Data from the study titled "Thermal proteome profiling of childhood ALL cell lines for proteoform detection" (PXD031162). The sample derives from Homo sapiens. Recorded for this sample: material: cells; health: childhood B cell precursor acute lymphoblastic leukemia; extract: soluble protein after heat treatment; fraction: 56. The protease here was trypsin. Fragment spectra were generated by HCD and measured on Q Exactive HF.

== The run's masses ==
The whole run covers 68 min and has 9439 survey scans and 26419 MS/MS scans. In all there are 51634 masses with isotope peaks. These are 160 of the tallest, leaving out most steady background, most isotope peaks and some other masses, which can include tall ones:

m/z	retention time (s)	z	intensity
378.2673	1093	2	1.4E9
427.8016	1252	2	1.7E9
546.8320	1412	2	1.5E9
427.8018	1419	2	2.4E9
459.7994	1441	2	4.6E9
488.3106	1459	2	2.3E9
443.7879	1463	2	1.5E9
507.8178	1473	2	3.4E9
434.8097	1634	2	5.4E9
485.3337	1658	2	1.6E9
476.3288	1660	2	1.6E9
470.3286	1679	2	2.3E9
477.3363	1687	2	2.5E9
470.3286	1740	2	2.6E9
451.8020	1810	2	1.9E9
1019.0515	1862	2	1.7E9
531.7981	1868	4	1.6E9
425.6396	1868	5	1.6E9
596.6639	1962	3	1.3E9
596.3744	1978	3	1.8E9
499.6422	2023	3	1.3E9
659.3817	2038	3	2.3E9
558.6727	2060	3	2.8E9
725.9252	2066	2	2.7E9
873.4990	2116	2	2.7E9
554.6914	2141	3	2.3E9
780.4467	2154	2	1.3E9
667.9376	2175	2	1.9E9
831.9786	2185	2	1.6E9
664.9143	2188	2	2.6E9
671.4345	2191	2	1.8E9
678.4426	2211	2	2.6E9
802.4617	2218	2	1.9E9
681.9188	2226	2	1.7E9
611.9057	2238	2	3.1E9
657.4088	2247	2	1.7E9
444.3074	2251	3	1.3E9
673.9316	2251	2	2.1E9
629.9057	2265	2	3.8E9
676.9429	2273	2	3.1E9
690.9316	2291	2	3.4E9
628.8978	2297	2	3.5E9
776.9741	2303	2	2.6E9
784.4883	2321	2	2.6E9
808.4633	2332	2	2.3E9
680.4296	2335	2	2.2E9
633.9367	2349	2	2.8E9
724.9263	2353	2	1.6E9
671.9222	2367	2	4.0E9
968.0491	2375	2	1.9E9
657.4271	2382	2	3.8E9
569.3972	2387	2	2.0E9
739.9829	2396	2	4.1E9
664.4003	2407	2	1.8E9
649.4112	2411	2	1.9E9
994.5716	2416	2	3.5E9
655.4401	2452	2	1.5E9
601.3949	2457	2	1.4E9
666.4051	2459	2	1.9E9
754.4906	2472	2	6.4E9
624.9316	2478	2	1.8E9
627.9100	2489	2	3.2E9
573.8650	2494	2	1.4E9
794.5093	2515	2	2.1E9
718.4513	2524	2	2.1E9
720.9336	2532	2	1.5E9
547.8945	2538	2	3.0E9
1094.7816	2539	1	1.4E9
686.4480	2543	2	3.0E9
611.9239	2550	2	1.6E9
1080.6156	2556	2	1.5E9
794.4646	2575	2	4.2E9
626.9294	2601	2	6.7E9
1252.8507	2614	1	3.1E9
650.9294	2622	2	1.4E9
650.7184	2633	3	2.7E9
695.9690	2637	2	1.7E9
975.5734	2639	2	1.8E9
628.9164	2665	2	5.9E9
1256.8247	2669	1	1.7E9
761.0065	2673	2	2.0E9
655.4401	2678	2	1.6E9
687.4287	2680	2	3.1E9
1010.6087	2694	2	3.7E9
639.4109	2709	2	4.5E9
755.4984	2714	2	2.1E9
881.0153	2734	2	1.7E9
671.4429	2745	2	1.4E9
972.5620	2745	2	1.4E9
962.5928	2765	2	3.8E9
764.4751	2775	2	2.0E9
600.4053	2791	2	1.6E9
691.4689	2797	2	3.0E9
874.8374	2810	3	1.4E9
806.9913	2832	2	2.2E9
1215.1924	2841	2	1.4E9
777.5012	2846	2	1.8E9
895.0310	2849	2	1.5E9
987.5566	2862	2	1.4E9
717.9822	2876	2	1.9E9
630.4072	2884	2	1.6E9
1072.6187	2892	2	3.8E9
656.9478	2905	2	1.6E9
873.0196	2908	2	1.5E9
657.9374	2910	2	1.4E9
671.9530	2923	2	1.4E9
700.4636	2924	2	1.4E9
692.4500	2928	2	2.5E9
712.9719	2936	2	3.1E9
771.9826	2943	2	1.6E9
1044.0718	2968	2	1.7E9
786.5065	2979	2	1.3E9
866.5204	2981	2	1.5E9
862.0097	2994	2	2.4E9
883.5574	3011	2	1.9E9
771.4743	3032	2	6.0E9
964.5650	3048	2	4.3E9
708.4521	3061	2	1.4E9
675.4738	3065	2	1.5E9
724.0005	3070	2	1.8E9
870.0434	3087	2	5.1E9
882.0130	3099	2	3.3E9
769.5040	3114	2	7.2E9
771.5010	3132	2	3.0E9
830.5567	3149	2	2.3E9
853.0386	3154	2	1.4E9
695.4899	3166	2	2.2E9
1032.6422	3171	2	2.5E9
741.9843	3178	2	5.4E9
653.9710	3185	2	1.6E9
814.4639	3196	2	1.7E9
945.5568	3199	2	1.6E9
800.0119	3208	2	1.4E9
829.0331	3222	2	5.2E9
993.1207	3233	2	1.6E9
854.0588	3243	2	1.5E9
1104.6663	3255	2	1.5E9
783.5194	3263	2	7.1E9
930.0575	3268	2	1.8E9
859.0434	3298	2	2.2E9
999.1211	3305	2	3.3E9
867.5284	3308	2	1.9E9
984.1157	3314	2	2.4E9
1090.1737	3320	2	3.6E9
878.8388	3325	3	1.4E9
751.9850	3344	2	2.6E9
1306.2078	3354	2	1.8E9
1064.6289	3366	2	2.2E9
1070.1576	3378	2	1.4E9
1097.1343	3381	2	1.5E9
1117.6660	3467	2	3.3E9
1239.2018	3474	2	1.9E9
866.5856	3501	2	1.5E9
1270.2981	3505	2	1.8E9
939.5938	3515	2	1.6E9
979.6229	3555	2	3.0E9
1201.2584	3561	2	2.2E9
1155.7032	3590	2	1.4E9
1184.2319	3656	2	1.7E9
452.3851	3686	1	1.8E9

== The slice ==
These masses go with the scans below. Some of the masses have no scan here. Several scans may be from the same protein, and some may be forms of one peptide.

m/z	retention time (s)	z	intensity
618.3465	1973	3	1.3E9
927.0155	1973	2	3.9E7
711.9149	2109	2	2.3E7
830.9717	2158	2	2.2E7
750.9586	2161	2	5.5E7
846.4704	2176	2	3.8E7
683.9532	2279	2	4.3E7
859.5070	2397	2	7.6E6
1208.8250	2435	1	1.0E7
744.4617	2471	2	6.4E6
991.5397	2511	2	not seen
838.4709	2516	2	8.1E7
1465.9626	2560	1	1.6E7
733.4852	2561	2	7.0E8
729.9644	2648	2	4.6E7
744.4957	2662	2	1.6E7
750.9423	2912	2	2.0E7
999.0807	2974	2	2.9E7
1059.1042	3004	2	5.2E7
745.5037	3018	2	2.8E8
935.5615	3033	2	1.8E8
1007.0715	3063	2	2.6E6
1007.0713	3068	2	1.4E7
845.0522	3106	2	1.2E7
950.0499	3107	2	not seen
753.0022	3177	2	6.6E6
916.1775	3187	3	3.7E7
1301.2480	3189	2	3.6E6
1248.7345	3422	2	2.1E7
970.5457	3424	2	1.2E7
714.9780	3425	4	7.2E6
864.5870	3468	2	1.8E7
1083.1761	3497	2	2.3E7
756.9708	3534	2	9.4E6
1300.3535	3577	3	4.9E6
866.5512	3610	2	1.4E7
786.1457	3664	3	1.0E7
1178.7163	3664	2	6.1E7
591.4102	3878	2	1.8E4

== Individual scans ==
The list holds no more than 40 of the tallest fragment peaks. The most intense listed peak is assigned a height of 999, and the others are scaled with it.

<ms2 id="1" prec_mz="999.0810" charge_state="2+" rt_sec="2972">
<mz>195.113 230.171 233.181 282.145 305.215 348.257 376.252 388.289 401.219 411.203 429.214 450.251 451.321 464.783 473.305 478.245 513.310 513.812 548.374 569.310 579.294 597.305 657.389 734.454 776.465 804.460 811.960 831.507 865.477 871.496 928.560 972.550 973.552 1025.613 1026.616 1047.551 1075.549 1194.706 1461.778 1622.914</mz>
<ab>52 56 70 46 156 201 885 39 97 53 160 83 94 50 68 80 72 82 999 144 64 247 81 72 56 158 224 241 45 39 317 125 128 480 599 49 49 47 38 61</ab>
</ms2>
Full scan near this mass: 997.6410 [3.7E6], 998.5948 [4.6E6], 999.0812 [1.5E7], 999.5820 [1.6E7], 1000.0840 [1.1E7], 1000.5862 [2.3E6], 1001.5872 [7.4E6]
Matched peaks:
451.321 y1
548.374 y2
734.454 y3
831.507 y4
928.560 y5
1025.613 y6
513.310 y6^2
376.252 b1
473.305 b2
657.389 b4
804.460 b5
972.550 b7
348.257 a1
776.465 a5
195.113 int(PP)
282.145 int(PPS)
429.214 int(PPSF)
478.245 int(PPPW)
597.305 int(PPSFPA)
305.215 whole tag
513.812 y6^2 M+1
973.552 b7 M+1
1026.616 y6 M+1
Candidate peptides:
  [TMTpro]-APPSFPAPPPWPK[TMTpro]: 99%
From: Fibrosin-1-like protein (FBRSL1, Q9HCM7)

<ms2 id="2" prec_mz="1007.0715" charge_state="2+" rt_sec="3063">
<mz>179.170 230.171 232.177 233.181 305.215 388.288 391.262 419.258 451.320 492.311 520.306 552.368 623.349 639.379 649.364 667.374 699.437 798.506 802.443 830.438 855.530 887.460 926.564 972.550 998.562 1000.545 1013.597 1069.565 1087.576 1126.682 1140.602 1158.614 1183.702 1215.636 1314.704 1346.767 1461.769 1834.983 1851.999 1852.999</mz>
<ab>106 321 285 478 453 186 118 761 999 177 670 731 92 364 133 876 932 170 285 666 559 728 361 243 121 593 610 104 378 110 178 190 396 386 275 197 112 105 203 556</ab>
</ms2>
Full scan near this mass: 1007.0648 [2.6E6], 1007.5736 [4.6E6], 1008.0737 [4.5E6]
Matched peaks:
451.320 y1
552.368 y2
699.437 y3
798.506 y4
855.530 y5
926.564 y6
1013.597 y7
1126.682 y8
1183.702 y9
1346.767 y10
419.258 b1
520.306 b2
667.374 b3
830.438 b4
887.460 b5
1000.545 b6
1087.576 b7
1158.614 b8
1215.636 b9
1314.704 b10
1461.769 b11
649.364 b3-H2O
1069.565 b7-H2O
1140.602 b8-H2O
391.262 a1
492.311 a2
639.379 a3
802.443 a4
972.550 a6
998.562 precursor-NH3^2
305.215 whole tag
Candidate peptides:
  [TMTpro]-NTFYGLSAGVFTK[TMTpro]: 99%
From: Aldehyde dehydrogenase 1A1 (ALDH1A1, P00352)

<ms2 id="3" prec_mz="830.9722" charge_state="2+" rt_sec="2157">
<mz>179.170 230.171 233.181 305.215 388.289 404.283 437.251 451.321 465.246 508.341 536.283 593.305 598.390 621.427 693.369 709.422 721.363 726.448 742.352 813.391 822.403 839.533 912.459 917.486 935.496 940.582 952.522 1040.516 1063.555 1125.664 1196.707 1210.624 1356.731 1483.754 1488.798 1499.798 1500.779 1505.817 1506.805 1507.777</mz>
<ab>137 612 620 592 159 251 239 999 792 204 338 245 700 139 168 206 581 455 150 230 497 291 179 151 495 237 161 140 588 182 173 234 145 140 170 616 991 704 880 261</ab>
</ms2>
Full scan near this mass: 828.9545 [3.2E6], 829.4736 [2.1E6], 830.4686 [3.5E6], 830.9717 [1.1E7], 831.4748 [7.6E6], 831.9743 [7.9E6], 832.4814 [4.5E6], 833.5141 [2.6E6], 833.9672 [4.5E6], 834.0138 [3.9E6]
Matched peaks:
451.321 y1
598.390 y2
726.448 y3
839.533 y4
940.582 y5
1125.664 y7
1196.707 y8
465.246 b1
536.283 b2
593.305 b3
721.363 b4
935.496 b6
1063.555 b7
1210.624 b8
709.422 y3-NH3
917.486 b6-H2O
437.251 a1
693.369 a4
305.215 whole tag
Candidate peptides:
  [TMTpro]-C[Carbamidomethyl]AGQTLQFK[TMTpro]: 99%
From: NHL repeat-containing protein 2 (NHLRC2, Q8NBF2)

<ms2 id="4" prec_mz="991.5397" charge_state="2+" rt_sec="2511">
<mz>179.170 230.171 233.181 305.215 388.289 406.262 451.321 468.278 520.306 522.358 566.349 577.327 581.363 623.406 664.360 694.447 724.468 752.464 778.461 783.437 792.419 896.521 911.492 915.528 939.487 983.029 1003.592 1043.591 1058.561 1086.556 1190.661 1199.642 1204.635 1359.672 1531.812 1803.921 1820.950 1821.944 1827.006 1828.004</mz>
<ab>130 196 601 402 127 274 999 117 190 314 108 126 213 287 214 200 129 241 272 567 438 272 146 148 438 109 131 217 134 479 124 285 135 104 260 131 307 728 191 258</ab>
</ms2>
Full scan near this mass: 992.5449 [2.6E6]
Matched peaks:
451.321 y1
522.358 y2
623.406 y3
783.437 y4
896.521 y5
1043.591 y6
1190.661 y7
406.262 b1
520.306 b2
577.327 b3
664.360 b4
792.419 b5
939.487 b6
1086.556 b7
1199.642 b8
1359.672 b9
911.492 a6
1058.561 a7
983.029 precursor-NH3^2
305.215 whole tag
Candidate peptides:
  [TMTpro]-TNGSQFFIC[Carbamidomethyl]TAK[TMTpro]: 99%
From: Peptidyl-prolyl cis-trans isomerase A (PPIA, P62937) (or a close relative)

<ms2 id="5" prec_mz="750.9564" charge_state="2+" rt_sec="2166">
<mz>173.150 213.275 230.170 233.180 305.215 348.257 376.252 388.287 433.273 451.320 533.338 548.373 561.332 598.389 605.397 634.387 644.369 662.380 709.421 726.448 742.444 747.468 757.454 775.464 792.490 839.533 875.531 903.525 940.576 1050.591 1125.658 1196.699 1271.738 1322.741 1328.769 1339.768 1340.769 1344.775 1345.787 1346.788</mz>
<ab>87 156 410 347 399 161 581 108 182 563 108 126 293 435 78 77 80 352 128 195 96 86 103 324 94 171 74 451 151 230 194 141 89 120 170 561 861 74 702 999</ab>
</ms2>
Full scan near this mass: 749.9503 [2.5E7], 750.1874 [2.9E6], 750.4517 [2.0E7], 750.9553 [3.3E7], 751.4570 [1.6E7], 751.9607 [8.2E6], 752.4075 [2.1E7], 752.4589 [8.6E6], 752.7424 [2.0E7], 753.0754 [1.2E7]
Relative to scan 3, the neutral mass is about 160.03 Da lighter. Shared peaks include that scan's y1, y2, y3, y4, y5 and y7. Shifted by that mass: that scan's b2 to 376.252 (b1 here), b3 to 433.273 (b2 here), b4 to 561.332 (b3 here), b6 to 775.464 (b5 here), b7 to 903.525 (b6 here).
Matched peaks:
451.320 y1
598.389 y2
726.448 y3
839.533 y4
940.576 y5
1125.658 y7
376.252 b1
433.273 b2
561.332 b3
662.380 b4
775.464 b5
903.525 b6
1050.591 b7
709.421 y3-NH3
644.369 b4-H2O
757.454 b5-H2O
348.257 a1
533.338 a3
634.387 a4
747.468 a5
875.531 a6
742.444 precursor-NH3^2
305.215 whole tag
Candidate peptides:
  [TMTpro]-AGQTLQFK[TMTpro]: 99%
From: NHL repeat-containing protein 2 (NHLRC2, Q8NBF2)

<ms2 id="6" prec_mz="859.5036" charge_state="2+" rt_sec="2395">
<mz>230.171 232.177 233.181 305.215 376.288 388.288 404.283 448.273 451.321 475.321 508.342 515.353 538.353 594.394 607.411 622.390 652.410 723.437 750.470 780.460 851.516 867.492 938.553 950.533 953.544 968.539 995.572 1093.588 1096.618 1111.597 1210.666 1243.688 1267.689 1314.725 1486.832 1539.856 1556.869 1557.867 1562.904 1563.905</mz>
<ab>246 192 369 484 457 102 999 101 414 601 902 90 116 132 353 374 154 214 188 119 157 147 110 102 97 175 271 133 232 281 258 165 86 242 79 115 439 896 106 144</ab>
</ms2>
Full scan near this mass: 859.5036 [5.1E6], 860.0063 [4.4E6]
Matched peaks:
451.321 y1
508.342 y2
607.411 y3
750.470 y4
851.516 y5
938.553 y6
995.572 y7
1096.618 y8
1243.688 y9
1314.725 y10
404.283 b1
475.321 b2
622.390 b3
723.437 b4
780.460 b5
867.492 b6
968.539 b7
1111.597 b8
1210.666 b9
1267.689 b10
950.533 b7-H2O
1093.588 b8-H2O
376.288 a1
594.394 a3
305.215 whole tag
Candidate peptides:
  [TMTpro]-VAFTGSTE[Methyl]VGK[TMTpro]: 90%
From: Aldehyde dehydrogenase 1A1 (ALDH1A1, P00352)

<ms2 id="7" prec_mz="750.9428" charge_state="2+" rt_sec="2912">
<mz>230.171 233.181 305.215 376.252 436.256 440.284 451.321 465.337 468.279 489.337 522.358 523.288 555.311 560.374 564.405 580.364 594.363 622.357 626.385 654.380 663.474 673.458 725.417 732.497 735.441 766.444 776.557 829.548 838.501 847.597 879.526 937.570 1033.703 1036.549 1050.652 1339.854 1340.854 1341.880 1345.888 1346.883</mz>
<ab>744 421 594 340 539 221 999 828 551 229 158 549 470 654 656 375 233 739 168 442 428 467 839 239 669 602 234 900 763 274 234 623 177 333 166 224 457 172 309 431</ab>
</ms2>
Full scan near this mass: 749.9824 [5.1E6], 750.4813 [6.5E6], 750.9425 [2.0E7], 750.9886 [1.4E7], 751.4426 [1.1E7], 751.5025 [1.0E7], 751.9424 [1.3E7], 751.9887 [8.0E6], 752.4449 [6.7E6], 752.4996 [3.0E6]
Matched peaks:
451.321 y1
580.364 y2
766.444 y3
879.526 y4
436.256 b1
523.288 b2
622.357 b3
735.441 b4
594.363 a3
305.215 whole tag
Candidate peptides:
  [TMTpro]-MSVIWEK[TMTpro]: 99%
From: Dihydropyrimidinase (DPYS, Q14117)

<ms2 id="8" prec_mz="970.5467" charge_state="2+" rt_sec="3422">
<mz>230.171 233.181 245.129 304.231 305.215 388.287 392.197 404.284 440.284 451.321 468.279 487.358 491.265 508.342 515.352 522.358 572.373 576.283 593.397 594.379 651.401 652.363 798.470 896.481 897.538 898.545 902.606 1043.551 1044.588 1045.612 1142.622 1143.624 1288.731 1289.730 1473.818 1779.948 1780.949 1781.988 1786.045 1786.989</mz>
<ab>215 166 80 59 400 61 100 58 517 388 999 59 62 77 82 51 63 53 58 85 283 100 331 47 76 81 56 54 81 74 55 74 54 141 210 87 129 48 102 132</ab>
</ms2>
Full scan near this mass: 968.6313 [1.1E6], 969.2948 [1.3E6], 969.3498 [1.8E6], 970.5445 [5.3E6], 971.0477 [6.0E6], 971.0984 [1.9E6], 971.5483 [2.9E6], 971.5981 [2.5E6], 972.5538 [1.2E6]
Matched peaks:
451.321 y1
594.379 y2
651.401 y3
798.470 y4
897.538 y5
1288.731 y8
468.279 b1
652.363 b3
896.481 b5
1043.551 b6
1142.622 b7
440.284 a1
245.129 int(PF)
392.197 int(PFF)
491.265 int(PFFV)
576.283 int(PSPFF)
305.215 whole tag
898.545 y5 M+1
1143.624 b7 M+1
Candidate peptides:
  [TMTpro]-YPSPFFVFGE[Methyl]K[TMTpro]: 90%
From: ATP-dependent RNA helicase A (DHX9, Q08211)

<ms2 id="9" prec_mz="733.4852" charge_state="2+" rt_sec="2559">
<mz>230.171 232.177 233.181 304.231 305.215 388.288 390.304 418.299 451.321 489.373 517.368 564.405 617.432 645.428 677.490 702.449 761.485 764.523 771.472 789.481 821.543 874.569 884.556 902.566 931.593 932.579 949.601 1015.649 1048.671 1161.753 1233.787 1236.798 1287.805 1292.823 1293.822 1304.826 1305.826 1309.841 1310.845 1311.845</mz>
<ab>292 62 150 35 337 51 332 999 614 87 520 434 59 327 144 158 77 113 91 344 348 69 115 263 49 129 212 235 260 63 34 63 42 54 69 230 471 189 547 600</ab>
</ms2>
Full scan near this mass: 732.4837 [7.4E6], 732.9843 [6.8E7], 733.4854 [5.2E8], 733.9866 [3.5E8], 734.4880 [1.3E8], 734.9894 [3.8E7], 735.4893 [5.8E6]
Matched peaks:
451.321 y1
564.405 y2
677.490 y3
764.523 y4
821.543 y5
949.601 y6
1048.671 y7
418.299 b1
517.368 b2
645.428 b3
702.449 b4
789.481 b5
902.566 b6
1015.649 b7
931.593 y6-H2O
932.579 y6-NH3
771.472 b5-H2O
884.556 b6-H2O
390.304 a1
489.373 a2
617.432 a3
761.485 a5
874.569 a6
305.215 whole tag
Candidate peptides:
  [TMTpro]-LVQGSILK[TMTpro]: 99%
From: Proliferating cell nuclear antigen (PCNA, P12004)

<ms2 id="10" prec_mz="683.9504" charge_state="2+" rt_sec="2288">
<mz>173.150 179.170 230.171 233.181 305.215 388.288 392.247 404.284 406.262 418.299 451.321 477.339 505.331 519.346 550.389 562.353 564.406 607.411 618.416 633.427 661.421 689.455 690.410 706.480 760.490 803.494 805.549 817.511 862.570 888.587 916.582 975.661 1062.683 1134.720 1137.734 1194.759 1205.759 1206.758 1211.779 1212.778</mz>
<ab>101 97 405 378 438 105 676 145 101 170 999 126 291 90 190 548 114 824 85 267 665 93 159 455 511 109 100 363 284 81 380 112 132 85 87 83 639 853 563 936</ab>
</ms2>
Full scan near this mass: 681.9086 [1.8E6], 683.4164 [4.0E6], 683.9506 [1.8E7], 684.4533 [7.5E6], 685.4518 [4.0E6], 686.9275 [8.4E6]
Matched peaks:
451.321 y1
550.389 y2
607.411 y3
706.480 y4
805.549 y5
862.570 y6
975.661 y7
392.247 b1
505.331 b2
562.353 b3
661.421 b4
760.490 b5
817.511 b6
916.582 b7
689.455 y4-NH3
477.339 a2
633.427 a4
888.587 a7
305.215 whole tag
Candidate peptides:
  [TMTpro]-SIGVVGVK[TMTpro]: 99%
From: DNA mismatch repair protein Msh2 (MSH2, P43246)

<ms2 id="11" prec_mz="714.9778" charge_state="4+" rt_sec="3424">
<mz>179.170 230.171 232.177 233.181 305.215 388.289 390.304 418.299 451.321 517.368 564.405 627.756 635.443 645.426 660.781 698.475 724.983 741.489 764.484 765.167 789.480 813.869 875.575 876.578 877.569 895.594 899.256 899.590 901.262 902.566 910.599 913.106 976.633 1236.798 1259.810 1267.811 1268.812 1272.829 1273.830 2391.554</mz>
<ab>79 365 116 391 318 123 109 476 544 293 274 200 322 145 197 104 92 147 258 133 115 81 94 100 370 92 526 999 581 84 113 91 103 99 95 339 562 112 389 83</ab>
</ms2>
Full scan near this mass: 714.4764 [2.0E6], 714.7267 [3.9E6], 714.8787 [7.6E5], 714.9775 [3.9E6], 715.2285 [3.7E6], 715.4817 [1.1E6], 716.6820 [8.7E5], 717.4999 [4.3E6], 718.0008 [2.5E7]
Matched peaks:
451.321 y1
564.405 y2
635.443 y3
764.484 y4
877.569 y5
976.633 y6
418.299 b1
517.368 b2
645.426 b3
789.480 b5
902.566 b6
390.304 a1
305.215 whole tag
Candidate peptides:
  [TMTpro]-LVQGSILK[TMTpro]K[TMTpro]VLEALK[TMTpro] via the M+1 peak: 99%
From: Proliferating cell nuclear antigen (PCNA, P12004)

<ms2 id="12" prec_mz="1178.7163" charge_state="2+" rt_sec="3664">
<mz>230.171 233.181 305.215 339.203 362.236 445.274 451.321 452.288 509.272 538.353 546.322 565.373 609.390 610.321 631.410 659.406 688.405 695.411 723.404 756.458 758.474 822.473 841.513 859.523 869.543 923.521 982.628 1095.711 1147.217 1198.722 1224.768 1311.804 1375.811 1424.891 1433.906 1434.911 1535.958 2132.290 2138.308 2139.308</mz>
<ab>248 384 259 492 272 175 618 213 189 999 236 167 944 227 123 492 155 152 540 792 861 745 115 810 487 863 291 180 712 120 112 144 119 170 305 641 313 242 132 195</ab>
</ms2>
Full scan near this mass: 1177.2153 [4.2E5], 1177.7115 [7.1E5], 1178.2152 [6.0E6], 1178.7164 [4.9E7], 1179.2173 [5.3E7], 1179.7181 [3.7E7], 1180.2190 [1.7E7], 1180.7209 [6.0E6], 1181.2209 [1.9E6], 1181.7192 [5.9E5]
Matched peaks:
451.321 y1
538.353 y2
609.390 y3
756.458 y4
869.543 y5
982.628 y6
1095.711 y7
1433.906 y10
362.236 b1
509.272 b2
610.321 b3
723.404 b4
822.473 b5
923.521 b6
445.274 b2-CH4SO
546.322 b3-CH4SO
659.406 b4-CH4SO
758.474 b5-CH4SO
859.523 b6-CH4SO
695.411 a4
339.203 int(PLQ)
452.288 int(PLQL)
565.373 int(PLQLL)
305.215 whole tag
Candidate peptides:
  [TMTpro]-GM[Oxidation]TLVTPLQLLLFASK[TMTpro]: 99%
From: ATP-dependent RNA helicase A (DHX9, Q08211)

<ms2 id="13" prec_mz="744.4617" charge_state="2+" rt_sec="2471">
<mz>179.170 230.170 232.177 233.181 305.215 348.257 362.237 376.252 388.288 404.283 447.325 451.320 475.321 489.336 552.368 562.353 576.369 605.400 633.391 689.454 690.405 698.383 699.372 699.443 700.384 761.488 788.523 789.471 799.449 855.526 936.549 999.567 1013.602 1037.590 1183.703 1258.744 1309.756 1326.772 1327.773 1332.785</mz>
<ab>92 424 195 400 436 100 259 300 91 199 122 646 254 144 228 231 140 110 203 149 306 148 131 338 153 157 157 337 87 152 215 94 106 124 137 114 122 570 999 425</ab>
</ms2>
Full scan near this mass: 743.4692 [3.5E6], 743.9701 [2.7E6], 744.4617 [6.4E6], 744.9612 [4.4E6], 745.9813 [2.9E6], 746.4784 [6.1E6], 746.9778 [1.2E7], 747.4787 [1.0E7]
Against scan 2, the neutral mass is about 525.22 Da lighter. Recurring here: scan 2's y1, y2, y3, y5 and y7. Shifted by that mass: that scan's b5 to 362.237 (b1 here), b6 to 475.321 (b2 here), b7 to 562.353 (b3 here), b8 to 633.391 (b4 here), b9 to 690.405 (b5 here).
Matched peaks:
451.320 y1
552.368 y2
699.443 y3
855.526 y5
1013.602 y7
362.237 b1
475.321 b2
562.353 b3
633.391 b4
690.405 b5
936.549 b7
1037.590 b8
447.325 a2
305.215 whole tag
Candidate peptides:
  [TMTpro]-GLSAGVFTK[TMTpro]: 99%
From: Aldehyde dehydrogenase 1A1 (ALDH1A1, P00352)

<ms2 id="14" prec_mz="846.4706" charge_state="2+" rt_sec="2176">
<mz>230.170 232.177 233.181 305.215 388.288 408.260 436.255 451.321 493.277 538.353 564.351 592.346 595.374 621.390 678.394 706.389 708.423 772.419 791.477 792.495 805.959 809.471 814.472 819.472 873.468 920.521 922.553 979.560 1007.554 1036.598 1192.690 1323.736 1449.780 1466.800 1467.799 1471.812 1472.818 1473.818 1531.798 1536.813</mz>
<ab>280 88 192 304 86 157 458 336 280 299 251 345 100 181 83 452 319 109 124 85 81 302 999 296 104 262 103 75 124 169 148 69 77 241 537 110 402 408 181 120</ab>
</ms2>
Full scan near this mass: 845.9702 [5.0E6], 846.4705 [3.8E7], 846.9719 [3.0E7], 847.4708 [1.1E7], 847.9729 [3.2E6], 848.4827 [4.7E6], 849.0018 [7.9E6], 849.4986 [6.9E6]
Matched peaks:
451.321 y1
538.353 y2
772.419 y4
873.468 y5
436.255 b1
493.277 b2
592.346 b3
706.389 b4
819.472 b5
920.521 b6
1007.554 b7
621.390 y3-CH4SO
708.423 y4-CH4SO
809.471 y5-CH4SO
922.553 y6-CH4SO
1036.598 y7-CH4SO
1192.690 y9-CH4SO
408.260 a1
564.351 a3
678.394 a4
791.477 a5
979.560 a7
814.472 precursor-CH4SO^2
305.215 whole tag
Candidate peptides:
  [TMTpro]-MGVNLTSM[Oxidation]SK[TMTpro]: 99%
From: Proliferating cell nuclear antigen (PCNA, P12004)

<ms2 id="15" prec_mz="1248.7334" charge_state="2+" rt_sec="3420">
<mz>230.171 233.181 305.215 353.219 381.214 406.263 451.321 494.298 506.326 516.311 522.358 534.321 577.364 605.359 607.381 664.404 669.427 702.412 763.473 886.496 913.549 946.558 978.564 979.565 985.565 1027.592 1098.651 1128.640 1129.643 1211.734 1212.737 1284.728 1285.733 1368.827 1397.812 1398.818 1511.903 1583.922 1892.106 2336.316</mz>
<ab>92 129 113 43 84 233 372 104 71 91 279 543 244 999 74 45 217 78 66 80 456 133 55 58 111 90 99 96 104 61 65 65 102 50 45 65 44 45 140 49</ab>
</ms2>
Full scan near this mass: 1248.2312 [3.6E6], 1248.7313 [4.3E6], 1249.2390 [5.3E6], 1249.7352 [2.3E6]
Matched peaks:
451.321 y1
522.358 y2
669.427 y3
913.549 y5
1027.592 y6
1128.640 y7
1284.728 y9
1397.812 y10
406.263 b1
534.321 b2
605.359 b3
702.412 b4
886.496 b6
985.565 b7
1098.651 b8
1211.734 b9
516.311 b2-H2O
506.326 a2
577.364 a3
381.214 int(PPSV)
494.298 int(PPSVI)
607.381 int(PPSVIL)
305.215 whole tag
1129.643 y7 M+1
1212.737 b9 M+1
1285.733 y9 M+1
1398.818 y10 M+1
Candidate peptides:
  [TMTpro]-TQAPPSVILGVTNPFFAK[TMTpro] via the M+1 peak: 99%
From: Protein DENND6A (DENND6A, Q8IWF6)

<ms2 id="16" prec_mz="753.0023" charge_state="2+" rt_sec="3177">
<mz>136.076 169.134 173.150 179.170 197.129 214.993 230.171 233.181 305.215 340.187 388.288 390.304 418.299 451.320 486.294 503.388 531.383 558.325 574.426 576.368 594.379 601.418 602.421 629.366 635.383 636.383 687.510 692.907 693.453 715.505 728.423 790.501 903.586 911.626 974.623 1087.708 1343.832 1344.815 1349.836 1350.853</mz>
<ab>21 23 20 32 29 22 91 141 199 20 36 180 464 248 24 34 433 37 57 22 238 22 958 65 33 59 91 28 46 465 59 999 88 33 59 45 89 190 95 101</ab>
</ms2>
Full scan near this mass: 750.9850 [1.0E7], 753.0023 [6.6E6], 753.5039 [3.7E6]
Matched peaks:
451.320 y1
594.379 y2
693.453 y3
790.501 y4
903.586 y5
974.623 y6
1087.708 y7
418.299 b1
531.383 b2
602.421 b3
715.505 b4
911.626 b6
576.368 y2-H2O
390.304 a1
503.388 a2
574.426 a3
687.510 a4
169.134 int(PV-CO)
197.129 int(PV)
340.187 int(PVE[Methyl])
305.215 whole tag
Candidate peptides:
  [TMTpro]-LLAIPVE[Methyl]K[TMTpro]: 90%
From: WD repeat and HMG-box DNA-binding protein 1 (WDHD1, O75717)

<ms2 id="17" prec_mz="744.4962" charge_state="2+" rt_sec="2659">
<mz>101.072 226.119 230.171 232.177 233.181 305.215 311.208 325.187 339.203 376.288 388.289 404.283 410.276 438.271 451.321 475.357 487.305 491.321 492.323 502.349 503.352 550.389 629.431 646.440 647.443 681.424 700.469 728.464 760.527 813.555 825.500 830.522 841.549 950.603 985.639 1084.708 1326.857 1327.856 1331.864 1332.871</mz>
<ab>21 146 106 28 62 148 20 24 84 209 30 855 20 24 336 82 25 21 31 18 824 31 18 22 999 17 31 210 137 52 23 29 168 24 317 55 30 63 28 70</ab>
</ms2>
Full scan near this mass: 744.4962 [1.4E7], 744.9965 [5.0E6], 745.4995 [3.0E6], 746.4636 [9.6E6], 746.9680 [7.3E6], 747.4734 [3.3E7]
Matched peaks:
451.321 y1
550.389 y2
647.443 y3
760.527 y4
985.639 y6
1084.708 y7
404.283 b1
503.352 b2
728.464 b4
841.549 b5
629.431 y3-H2O
376.288 a1
475.357 a2
700.469 a4
813.555 a5
226.119 int(PQ)
325.187 int(VPQ)
339.203 int(PQI)
438.271 int(VPQI)
101.072 imm Q
305.215 whole tag
Candidate peptides:
  [TMTpro]-VVPQIPVK[TMTpro]: 99%
From: N-acetylglucosamine-6-phosphate deacetylase (AMDHD2, Q9Y303)

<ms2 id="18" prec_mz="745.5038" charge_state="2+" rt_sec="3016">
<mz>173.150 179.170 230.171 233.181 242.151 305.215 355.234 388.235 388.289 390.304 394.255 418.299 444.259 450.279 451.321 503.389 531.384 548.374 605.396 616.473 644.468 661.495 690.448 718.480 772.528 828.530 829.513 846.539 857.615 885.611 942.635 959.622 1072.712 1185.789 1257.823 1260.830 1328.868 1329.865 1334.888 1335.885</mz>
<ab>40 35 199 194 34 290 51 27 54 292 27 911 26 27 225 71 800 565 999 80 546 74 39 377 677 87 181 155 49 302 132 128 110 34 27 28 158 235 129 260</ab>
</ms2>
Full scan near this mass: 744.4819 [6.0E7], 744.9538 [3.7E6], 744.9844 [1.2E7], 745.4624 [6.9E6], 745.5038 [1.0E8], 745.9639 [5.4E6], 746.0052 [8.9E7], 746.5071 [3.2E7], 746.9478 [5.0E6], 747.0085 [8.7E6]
Matched peaks:
451.321 y1
548.374 y2
605.396 y3
718.480 y4
846.539 y5
959.622 y6
1072.712 y7
418.299 b1
531.384 b2
644.468 b3
772.528 b4
885.611 b5
942.635 b6
829.513 y5-NH3
390.304 a1
503.389 a2
616.473 a3
857.615 a5
242.151 int(IQ)
355.234 int(LIQ)
305.215 whole tag
Candidate peptides:
  [TMTpro]-LLIQIGPK[TMTpro]: 99%
From: DNA mismatch repair protein Msh2 (MSH2, P43246)

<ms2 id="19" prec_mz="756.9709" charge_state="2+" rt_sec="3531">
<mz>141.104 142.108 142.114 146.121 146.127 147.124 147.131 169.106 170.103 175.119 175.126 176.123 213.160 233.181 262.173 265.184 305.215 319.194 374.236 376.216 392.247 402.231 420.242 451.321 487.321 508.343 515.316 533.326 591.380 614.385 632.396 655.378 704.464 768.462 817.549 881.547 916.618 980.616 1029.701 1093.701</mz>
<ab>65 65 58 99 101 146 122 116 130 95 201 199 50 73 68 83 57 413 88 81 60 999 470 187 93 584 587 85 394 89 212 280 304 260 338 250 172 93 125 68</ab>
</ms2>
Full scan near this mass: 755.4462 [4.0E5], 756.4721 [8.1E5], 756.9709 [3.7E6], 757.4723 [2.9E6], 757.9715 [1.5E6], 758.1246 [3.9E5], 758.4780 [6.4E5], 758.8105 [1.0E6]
Matched peaks:
451.321 y1
655.378 y3
768.462 y4
881.547 y5
980.616 y6
533.326 b2
632.396 b3
591.380 y3-CH4SO
704.464 y4-CH4SO
817.549 y5-CH4SO
916.618 y6-CH4SO
515.316 b2-H2O
614.385 b3-H2O
305.215 whole tag
Candidate peptides:
  [TMTpro]-VEVLLGM[Oxidation]K[TMTpro]: 98%
From: Thrombospondin type-1 domain-containing protein 7A (THSD7A, Q9UPZ6)

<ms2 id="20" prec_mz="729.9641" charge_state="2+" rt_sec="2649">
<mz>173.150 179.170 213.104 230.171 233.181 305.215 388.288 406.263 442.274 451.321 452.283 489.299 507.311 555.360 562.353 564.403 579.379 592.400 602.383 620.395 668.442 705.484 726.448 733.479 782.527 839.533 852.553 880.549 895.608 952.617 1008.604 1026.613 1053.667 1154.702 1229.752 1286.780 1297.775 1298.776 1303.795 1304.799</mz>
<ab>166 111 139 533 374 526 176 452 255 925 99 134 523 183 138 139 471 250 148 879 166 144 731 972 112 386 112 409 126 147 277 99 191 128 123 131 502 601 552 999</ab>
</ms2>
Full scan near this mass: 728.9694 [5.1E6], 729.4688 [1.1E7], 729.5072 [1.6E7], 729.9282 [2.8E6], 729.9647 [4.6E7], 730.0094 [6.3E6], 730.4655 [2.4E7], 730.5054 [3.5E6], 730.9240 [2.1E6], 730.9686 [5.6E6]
Matched peaks:
451.321 y1
579.379 y2
726.448 y3
839.533 y4
952.617 y5
1053.667 y6
406.263 b1
507.311 b2
620.395 b3
733.479 b4
880.549 b5
1008.604 b6
562.353 y2-NH3
489.299 b2-H2O
602.383 b3-H2O
592.400 a3
705.484 a4
852.553 a5
305.215 whole tag
Candidate peptides:
  [TMTpro]-TTLLFQK[TMTpro]: 99%
From: Proto-oncogene c-Rel (REL, Q04864)

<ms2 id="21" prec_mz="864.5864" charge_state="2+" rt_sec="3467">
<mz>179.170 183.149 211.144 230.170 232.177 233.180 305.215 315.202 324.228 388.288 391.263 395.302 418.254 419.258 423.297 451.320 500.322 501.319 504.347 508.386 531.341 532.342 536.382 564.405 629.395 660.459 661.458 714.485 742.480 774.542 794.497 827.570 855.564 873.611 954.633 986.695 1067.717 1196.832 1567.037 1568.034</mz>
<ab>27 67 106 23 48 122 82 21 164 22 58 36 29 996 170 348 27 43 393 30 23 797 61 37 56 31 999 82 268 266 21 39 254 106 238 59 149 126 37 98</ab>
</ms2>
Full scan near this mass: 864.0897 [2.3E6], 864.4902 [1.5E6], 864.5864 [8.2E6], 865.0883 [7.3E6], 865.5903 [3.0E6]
Matched peaks:
451.320 y1
564.405 y2
661.458 y3
774.542 y4
873.611 y5
986.695 y6
1196.832 y8
419.258 b1
532.342 b2
629.395 b3
742.480 b4
855.564 b5
954.633 b6
1067.717 b7
391.263 a1
504.347 a2
714.485 a4
827.570 a5
183.149 int(IP-CO)
211.144 int(IP)
324.228 int(IPI)
423.297 int(PIIV)
536.382 int(PIIVL)
305.215 whole tag
Candidate peptides:
  [TMTpro]-NIPIIVLPLK[TMTpro]: 99%
From: Immunoglobulin superfamily member 3 (IGSF3, O75054)

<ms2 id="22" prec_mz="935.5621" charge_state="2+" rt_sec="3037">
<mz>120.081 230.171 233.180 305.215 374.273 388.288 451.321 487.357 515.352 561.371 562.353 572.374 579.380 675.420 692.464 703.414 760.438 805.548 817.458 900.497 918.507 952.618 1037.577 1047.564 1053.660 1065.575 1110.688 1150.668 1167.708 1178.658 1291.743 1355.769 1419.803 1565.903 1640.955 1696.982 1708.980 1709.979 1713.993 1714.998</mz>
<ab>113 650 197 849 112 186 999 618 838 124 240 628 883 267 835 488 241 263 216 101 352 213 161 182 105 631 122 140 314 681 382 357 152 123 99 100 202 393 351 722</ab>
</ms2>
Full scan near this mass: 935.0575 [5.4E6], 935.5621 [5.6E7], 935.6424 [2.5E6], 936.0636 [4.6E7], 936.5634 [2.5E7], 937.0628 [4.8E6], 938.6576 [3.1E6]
Matched peaks:
451.321 y1
579.380 y2
692.464 y3
805.548 y4
952.618 y5
1053.660 y6
1110.688 y7
1167.708 y8
1355.769 y10
515.352 b2
572.374 b3
703.414 b4
760.438 b5
817.458 b6
918.507 b7
1065.575 b8
1178.658 b9
1291.743 b10
1419.803 b11
561.371 y2-H2O
562.353 y2-NH3
900.497 b7-H2O
1047.564 b8-H2O
374.273 a1
487.357 a2
675.420 a4
1037.577 a8
1150.668 a9
120.081 imm F
305.215 whole tag
Candidate peptides:
  [TMTpro]-PIGMGGTFIIQK[TMTpro]: 99%
From: Ester hydrolase C11orf54 (C11orf54, Q9H0W9)

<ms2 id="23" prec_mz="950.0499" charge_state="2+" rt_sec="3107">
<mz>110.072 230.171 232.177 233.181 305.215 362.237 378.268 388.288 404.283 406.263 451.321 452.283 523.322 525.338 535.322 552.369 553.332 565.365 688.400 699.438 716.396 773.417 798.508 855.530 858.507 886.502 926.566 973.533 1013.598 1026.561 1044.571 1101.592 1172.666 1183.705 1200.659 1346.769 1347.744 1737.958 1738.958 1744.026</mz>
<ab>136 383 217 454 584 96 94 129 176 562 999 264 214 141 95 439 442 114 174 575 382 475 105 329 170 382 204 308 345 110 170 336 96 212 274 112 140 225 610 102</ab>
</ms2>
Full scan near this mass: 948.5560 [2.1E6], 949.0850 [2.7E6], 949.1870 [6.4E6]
Compared with scan 2, the neutral mass is about 114.04 Da lighter. Recurring here: that scan's y2, y3, y4, y5, y6, y7, y9 and y10. Moved by the same mass: that scan's b2 to 406.263 (b1 here), b3 to 553.332 (b2 here), b4 to 716.396 (b3 here), b5 to 773.417 (b4 here), b6 to 886.502 (b5 here).
Matched peaks:
451.321 y1
552.369 y2
699.438 y3
798.508 y4
855.530 y5
926.566 y6
1013.598 y7
1183.705 y9
1346.769 y10
406.263 b1
553.332 b2
716.396 b3
773.417 b4
886.502 b5
973.533 b6
1044.571 b7
1101.592 b8
1200.659 b9
535.322 b2-H2O
1026.561 b7-H2O
378.268 a1
525.338 a2
688.400 a3
858.507 a5
1172.666 a9
305.215 whole tag
Candidate peptides:
  [TMTpro]-TFYGLSAGVFTK[TMTpro]: 99%
From: Aldehyde dehydrogenase 1A1 (ALDH1A1, P00352)

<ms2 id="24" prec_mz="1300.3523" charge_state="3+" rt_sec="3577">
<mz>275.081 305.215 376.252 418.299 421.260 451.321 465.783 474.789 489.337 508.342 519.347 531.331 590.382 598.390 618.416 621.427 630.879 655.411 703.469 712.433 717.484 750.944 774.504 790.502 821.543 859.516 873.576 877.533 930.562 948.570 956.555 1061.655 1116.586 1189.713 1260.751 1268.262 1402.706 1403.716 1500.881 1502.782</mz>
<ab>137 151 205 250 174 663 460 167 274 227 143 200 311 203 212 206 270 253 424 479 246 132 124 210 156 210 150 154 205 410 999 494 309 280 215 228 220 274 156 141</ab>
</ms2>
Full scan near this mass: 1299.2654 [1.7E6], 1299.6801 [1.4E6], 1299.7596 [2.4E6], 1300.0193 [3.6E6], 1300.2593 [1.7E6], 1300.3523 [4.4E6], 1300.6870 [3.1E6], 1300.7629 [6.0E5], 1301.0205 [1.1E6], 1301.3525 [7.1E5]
Matched peaks:
451.321 y1
598.390 y2
655.411 y3
712.433 y4
956.555 y6
1116.586 y7
1402.706 y10
376.252 b1
489.337 b2
590.382 b3
703.469 b4
790.502 b5
877.533 b6
948.570 b7
1061.655 b8
1189.713 b9
1260.751 b10
930.562 b7-H2O
275.081 int(NC[Carbamidomethyl])
305.215 whole tag
1403.716 y10 M+1
Candidate peptides:
  [TMTpro]-AITISSALQAGTVWVNC[Carbamidomethyl]YGVVSAQC[Carbamidomethyl]PFGGFK[TMTpro] via the M+2 peak: 90%
  [TMTpro]-AITISSALQAGTVWVN[Deamidated]C[Carbamidomethyl]YGVVSAQC[Carbamidomethyl]PFGGFK[TMTpro] via the M+1 peak: 5%
From: Aldehyde dehydrogenase 1A1 (ALDH1A1, P00352)

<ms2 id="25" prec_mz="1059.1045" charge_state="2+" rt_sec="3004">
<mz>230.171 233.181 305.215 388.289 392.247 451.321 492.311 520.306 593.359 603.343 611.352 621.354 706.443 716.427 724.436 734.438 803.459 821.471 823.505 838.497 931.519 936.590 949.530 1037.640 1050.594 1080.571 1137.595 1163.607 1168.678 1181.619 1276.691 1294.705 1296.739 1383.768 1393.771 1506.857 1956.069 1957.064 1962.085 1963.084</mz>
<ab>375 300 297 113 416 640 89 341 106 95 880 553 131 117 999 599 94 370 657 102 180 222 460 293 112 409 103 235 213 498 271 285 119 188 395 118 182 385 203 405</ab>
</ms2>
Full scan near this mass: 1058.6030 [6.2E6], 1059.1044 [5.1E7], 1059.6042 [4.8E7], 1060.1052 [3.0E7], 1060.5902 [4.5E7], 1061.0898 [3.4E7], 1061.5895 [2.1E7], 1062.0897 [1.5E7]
Matched peaks:
451.321 y1
611.352 y2
724.436 y3
823.505 y4
936.590 y5
1037.640 y6
1168.678 y7
1296.739 y8
1383.768 y9
392.247 b1
520.306 b2
621.354 b3
734.438 b4
821.471 b5
949.530 b6
1080.571 b7
1181.619 b8
1294.705 b9
1393.771 b10
1506.857 b11
603.343 b3-H2O
716.427 b4-H2O
803.459 b5-H2O
931.519 b6-H2O
1163.607 b8-H2O
1276.691 b9-H2O
492.311 a2
593.359 a3
706.443 a4
1050.594 precursor-NH3^2
305.215 whole tag
Candidate peptides:
  [TMTpro]-SQTLSQMTIVLC[Carbamidomethyl]K[TMTpro]: 99%
From: Protein FAM114A2 (FAM114A2, Q9NRY5)

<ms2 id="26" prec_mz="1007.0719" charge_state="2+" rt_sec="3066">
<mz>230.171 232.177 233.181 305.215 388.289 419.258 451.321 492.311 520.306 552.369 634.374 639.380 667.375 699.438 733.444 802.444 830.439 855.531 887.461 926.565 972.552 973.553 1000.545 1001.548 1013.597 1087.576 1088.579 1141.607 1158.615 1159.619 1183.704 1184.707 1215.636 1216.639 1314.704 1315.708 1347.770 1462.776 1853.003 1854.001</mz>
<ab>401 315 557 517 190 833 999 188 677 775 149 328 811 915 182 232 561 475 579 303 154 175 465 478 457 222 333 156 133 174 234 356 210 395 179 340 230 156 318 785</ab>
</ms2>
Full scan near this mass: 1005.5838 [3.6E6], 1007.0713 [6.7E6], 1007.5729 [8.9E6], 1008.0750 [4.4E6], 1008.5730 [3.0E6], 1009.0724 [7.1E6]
Same precursor as scan 2 and at about the same time. Recurring here: that scan's b10, y1, y2, y3, y5, y6, y7 and y9.
Matched peaks:
451.321 y1
552.369 y2
699.438 y3
855.531 y5
926.565 y6
1013.597 y7
1183.704 y9
419.258 b1
520.306 b2
667.375 b3
830.439 b4
887.461 b5
1000.545 b6
1087.576 b7
1158.615 b8
1215.636 b9
1314.704 b10
492.311 a2
639.380 a3
802.444 a4
972.552 a6
305.215 whole tag
973.553 a6 M+1
1001.548 b6 M+1
1159.619 b8 M+1
Candidate peptides:
  [TMTpro]-NTFYGLSAGVFTK[TMTpro]: 99%
From: Aldehyde dehydrogenase 1A1 (ALDH1A1, P00352)

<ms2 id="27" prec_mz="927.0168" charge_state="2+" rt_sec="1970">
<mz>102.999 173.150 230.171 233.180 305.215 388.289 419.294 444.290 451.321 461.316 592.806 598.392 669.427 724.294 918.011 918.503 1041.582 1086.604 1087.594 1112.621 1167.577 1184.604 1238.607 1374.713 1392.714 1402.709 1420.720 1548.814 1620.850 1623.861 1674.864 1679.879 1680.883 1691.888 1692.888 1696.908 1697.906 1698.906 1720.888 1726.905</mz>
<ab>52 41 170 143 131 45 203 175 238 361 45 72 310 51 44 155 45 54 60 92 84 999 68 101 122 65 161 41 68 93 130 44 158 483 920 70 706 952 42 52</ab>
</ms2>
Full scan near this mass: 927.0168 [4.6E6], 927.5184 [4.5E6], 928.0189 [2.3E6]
Matched peaks:
451.321 y1
598.392 y2
669.427 y3
1392.714 y10
461.316 b1
1184.604 b8
592.806 b8^2
1402.709 b10
1374.713 y10-H2O
1167.577 b8-NH3
1238.607 b9-NH3
918.011 precursor-H2O^2
918.503 precursor-NH3^2
305.215 whole tag
Candidate peptides:
  [TMTpro]-RPGYGAYDAFK[TMTpro]: 90%
From: Eukaryotic translation initiation factor 2 subunit 1 (EIF2S1, P05198)

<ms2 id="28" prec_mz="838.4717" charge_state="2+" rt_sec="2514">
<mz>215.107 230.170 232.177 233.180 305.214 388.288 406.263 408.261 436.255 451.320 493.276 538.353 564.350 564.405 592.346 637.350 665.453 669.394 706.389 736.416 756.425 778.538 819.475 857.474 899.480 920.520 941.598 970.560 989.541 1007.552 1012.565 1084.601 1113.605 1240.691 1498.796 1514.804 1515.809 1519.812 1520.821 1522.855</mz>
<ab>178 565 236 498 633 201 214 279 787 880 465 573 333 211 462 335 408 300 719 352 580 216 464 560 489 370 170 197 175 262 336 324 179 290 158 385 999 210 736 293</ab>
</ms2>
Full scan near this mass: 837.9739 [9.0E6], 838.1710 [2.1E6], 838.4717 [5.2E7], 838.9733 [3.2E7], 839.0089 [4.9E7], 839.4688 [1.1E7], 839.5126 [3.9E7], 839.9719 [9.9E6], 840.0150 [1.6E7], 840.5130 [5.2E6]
Against scan 14, this peptide measures about 16.00 Da lighter. The peaks in common include scan 14's b2, b3, b4, b5, b6, b7, y1 and y2. Shifted by that mass: that scan's y4 to 756.425, y5 to 857.474.
Matched peaks:
451.320 y1
538.353 y2
669.394 y3
756.425 y4
857.474 y5
970.560 y6
1084.601 y7
1240.691 y9
436.255 b1
493.276 b2
592.346 b3
706.389 b4
819.475 b5
920.520 b6
1007.552 b7
989.541 b7-H2O
408.261 a1
564.350 a3
305.214 whole tag
Candidate peptides:
  [TMTpro]-MGVNLTSMSK[TMTpro]: 99%
From: Proliferating cell nuclear antigen (PCNA, P12004)

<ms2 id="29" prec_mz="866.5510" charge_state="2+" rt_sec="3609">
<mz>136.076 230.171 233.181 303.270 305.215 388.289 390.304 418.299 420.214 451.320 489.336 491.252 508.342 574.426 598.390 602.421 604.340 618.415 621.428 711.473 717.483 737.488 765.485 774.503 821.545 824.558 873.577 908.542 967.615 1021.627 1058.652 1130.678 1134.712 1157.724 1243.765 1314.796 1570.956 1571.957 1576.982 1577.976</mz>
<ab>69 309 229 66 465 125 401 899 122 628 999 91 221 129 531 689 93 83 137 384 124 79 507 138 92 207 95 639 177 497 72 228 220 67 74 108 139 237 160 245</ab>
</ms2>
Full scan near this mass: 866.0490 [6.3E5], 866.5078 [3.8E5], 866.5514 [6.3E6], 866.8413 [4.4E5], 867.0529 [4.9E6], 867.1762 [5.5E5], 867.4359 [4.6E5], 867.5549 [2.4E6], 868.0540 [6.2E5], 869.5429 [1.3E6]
Matched peaks:
451.320 y1
598.390 y2
711.473 y3
824.558 y4
967.615 y5
1130.678 y6
1243.765 y7
1314.796 y8
418.299 b1
489.336 b2
602.421 b3
765.485 b4
908.542 b5
1021.627 b6
1134.712 b7
390.304 a1
574.426 a3
737.488 a4
420.214 int(IYE[Methyl])
491.252 int(AIYE[Methyl])
136.076 imm Y
305.215 whole tag
Candidate peptides:
  [TMTpro]-IAIYE[Methyl]LLFK[TMTpro]: 90%
From: Small ribosomal subunit protein eS10 (RPS10, P46783)

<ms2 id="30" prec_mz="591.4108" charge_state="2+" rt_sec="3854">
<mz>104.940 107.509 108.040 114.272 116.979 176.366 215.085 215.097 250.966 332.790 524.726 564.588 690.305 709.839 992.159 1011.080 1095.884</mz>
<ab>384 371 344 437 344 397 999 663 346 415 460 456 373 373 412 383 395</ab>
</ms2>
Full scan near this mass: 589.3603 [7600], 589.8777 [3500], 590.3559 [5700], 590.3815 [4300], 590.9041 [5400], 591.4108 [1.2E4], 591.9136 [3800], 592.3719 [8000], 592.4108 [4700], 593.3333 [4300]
Matched peaks: no ion series assigned
Candidate peptides: no reliable match

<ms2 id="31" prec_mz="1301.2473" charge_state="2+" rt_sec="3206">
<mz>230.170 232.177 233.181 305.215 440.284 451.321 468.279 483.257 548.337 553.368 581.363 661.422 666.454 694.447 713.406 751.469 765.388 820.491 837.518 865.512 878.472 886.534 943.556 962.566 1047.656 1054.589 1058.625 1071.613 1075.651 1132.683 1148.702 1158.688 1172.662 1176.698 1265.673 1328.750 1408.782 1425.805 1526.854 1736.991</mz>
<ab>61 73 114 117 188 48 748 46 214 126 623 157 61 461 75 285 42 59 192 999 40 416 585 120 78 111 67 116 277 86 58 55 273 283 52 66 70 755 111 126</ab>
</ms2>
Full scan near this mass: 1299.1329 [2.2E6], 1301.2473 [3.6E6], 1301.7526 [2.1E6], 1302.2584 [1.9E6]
Matched peaks:
451.321 y1
548.337 y2
661.422 y3
886.534 y5
943.556 y6
1071.613 y7
1172.662 y8
1328.750 y10
1425.805 y11
713.406 y11^2
1526.854 y12
1736.991 y14
468.279 b1
581.363 b2
694.447 b3
751.469 b4
865.512 b5
962.566 b6
1075.651 b7
1176.698 b8
1054.589 y7-NH3
1408.782 y11-NH3
1058.625 b7-NH3
1158.688 b8-H2O
440.284 a1
553.368 a2
666.454 a3
837.518 a5
1047.656 a7
1148.702 a8
483.257 int(PGVTQ)
305.215 whole tag
Candidate peptides:
  [TMTpro]-YILGNPLTPGVTQGPQID[Dehydrated]K[TMTpro]: 90%
From: Aldehyde dehydrogenase 1A1 (ALDH1A1, P00352)

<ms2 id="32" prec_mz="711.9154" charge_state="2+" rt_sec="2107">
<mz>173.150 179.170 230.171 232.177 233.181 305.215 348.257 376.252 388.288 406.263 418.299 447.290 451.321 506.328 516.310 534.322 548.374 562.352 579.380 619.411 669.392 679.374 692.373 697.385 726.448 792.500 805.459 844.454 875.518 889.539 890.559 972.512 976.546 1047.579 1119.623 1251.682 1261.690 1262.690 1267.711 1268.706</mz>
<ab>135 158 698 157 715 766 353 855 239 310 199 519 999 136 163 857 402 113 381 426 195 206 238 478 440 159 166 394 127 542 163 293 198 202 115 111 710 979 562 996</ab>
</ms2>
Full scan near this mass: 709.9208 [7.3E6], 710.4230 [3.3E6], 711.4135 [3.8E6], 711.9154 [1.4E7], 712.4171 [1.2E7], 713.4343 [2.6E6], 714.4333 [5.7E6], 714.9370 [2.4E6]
Matched peaks:
451.321 y1
579.380 y2
726.448 y3
976.546 y5
1047.579 y6
376.252 b1
447.290 b2
534.322 b3
697.385 b4
844.454 b5
972.512 b6
562.352 y2-NH3
516.310 b3-H2O
679.374 b4-H2O
348.257 a1
506.328 a3
669.392 a4
305.215 whole tag
Candidate peptides:
  [TMTpro]-AASYFQK[TMTpro]: 99%
From: WD repeat and HMG-box DNA-binding protein 1 (WDHD1, O75717)

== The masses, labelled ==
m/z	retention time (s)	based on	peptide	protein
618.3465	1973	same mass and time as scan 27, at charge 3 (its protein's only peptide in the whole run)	[TMTpro]-RPGYGAYDAFK[TMTpro]	EIF2S1 (rests on one peptide)
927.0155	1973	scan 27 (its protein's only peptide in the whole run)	[TMTpro]-RPGYGAYDAFK[TMTpro]	EIF2S1 (rests on one peptide)
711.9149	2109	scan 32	[TMTpro]-AASYFQK[TMTpro]	WDHD1
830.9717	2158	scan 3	[TMTpro]-C[Carbamidomethyl]AGQTLQFK[TMTpro]	NHLRC2
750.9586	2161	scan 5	[TMTpro]-AGQTLQFK[TMTpro]	NHLRC2
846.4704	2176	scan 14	[TMTpro]-MGVNLTSM[Oxidation]SK[TMTpro]	PCNA
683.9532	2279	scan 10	[TMTpro]-SIGVVGVK[TMTpro]	MSH2
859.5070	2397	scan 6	[TMTpro]-VAFTGSTE[Methyl]VGK[TMTpro]	ALDH1A1
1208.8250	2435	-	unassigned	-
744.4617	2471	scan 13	[TMTpro]-GLSAGVFTK[TMTpro]	ALDH1A1
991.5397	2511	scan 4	[TMTpro]-TNGSQFFIC[Carbamidomethyl]TAK[TMTpro]	PPIA (or a close relative)
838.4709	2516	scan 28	[TMTpro]-MGVNLTSMSK[TMTpro]	PCNA
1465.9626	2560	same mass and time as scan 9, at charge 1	[TMTpro]-LVQGSILK[TMTpro]	PCNA
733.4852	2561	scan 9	[TMTpro]-LVQGSILK[TMTpro]	PCNA
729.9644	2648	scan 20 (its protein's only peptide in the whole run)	[TMTpro]-TTLLFQK[TMTpro]	REL (rests on one peptide)
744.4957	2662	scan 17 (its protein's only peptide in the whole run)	[TMTpro]-VVPQIPVK[TMTpro]	AMDHD2 (rests on one peptide)
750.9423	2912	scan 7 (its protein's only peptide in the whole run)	[TMTpro]-MSVIWEK[TMTpro]	DPYS (rests on one peptide)
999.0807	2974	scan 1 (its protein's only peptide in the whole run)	[TMTpro]-APPSFPAPPPWPK[TMTpro]	FBRSL1 (rests on one peptide)
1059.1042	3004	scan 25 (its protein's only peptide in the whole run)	[TMTpro]-SQTLSQMTIVLC[Carbamidomethyl]K[TMTpro]	FAM114A2 (rests on one peptide)
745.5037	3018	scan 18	[TMTpro]-LLIQIGPK[TMTpro]	MSH2
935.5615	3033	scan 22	[TMTpro]-PIGMGGTFIIQK[TMTpro]	C11orf54
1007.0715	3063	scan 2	[TMTpro]-NTFYGLSAGVFTK[TMTpro]	ALDH1A1
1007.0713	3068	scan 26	[TMTpro]-NTFYGLSAGVFTK[TMTpro]	ALDH1A1
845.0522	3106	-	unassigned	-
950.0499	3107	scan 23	[TMTpro]-TFYGLSAGVFTK[TMTpro]	ALDH1A1
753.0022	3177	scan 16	[TMTpro]-LLAIPVE[Methyl]K[TMTpro]	WDHD1
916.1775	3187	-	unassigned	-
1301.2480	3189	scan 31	[TMTpro]-YILGNPLTPGVTQGPQID[Dehydrated]K[TMTpro]	ALDH1A1
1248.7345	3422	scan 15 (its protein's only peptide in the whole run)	[TMTpro]-TQAPPSVILGVTNPFFAK[TMTpro] via the M+1 peak	DENND6A (rests on one peptide)
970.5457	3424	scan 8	[TMTpro]-YPSPFFVFGE[Methyl]K[TMTpro]	DHX9
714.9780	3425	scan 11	[TMTpro]-LVQGSILK[TMTpro]K[TMTpro]VLEALK[TMTpro] via the M+1 peak	PCNA
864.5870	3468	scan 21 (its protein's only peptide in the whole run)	[TMTpro]-NIPIIVLPLK[TMTpro]	IGSF3 (rests on one peptide)
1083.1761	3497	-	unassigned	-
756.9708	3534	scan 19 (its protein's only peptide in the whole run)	[TMTpro]-VEVLLGM[Oxidation]K[TMTpro]	THSD7A (rests on one peptide)
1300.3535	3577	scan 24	[TMTpro]-AITISSALQAGTVWVNC[Carbamidomethyl]YGVVSAQC[Carbamidomethyl]PFGGFK[TMTpro] via the M+2 peak	ALDH1A1
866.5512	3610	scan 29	[TMTpro]-IAIYE[Methyl]LLFK[TMTpro]	RPS10
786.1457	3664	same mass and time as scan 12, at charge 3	[TMTpro]-GM[Oxidation]TLVTPLQLLLFASK[TMTpro]	DHX9
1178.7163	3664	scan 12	[TMTpro]-GM[Oxidation]TLVTPLQLLLFASK[TMTpro]	DHX9
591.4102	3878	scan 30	unassigned	-

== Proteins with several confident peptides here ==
- Scans 2, 6, 13, 23, 24, 26 and 31: 6 peptides of Aldehyde dehydrogenase 1A1 (ALDH1A1, P00352). These scans cover residues 242-252, 330-348, 423-435 and 440-470 of its 501 residues.
- Scans 3 and 5: 2 peptides of NHL repeat-containing protein 2 (NHLRC2, Q8NBF2). These scans cover residues 609-617 of its 726 residues.
- Scans 8 and 12: 2 peptides of ATP-dependent RNA helicase A (DHX9, Q08211). These scans cover residues 1038-1048 and 1058-1073 of its 1270 residues.
- Scans 9, 11, 14 and 28: 3 peptides of Proliferating cell nuclear antigen (PCNA, P12004). These scans cover residues 6-20 and 68-77 of its 261 residues.
- Scans 10 and 18: 2 peptides of DNA mismatch repair protein Msh2 (MSH2, P43246). These scans cover residues 144-151 and 190-197 of its 934 residues.
- Scans 16 and 32: 2 peptides of WD repeat and HMG-box DNA-binding protein 1 (WDHD1, O75717). These scans cover residues 201-208 and 975-981 of its 1129 residues.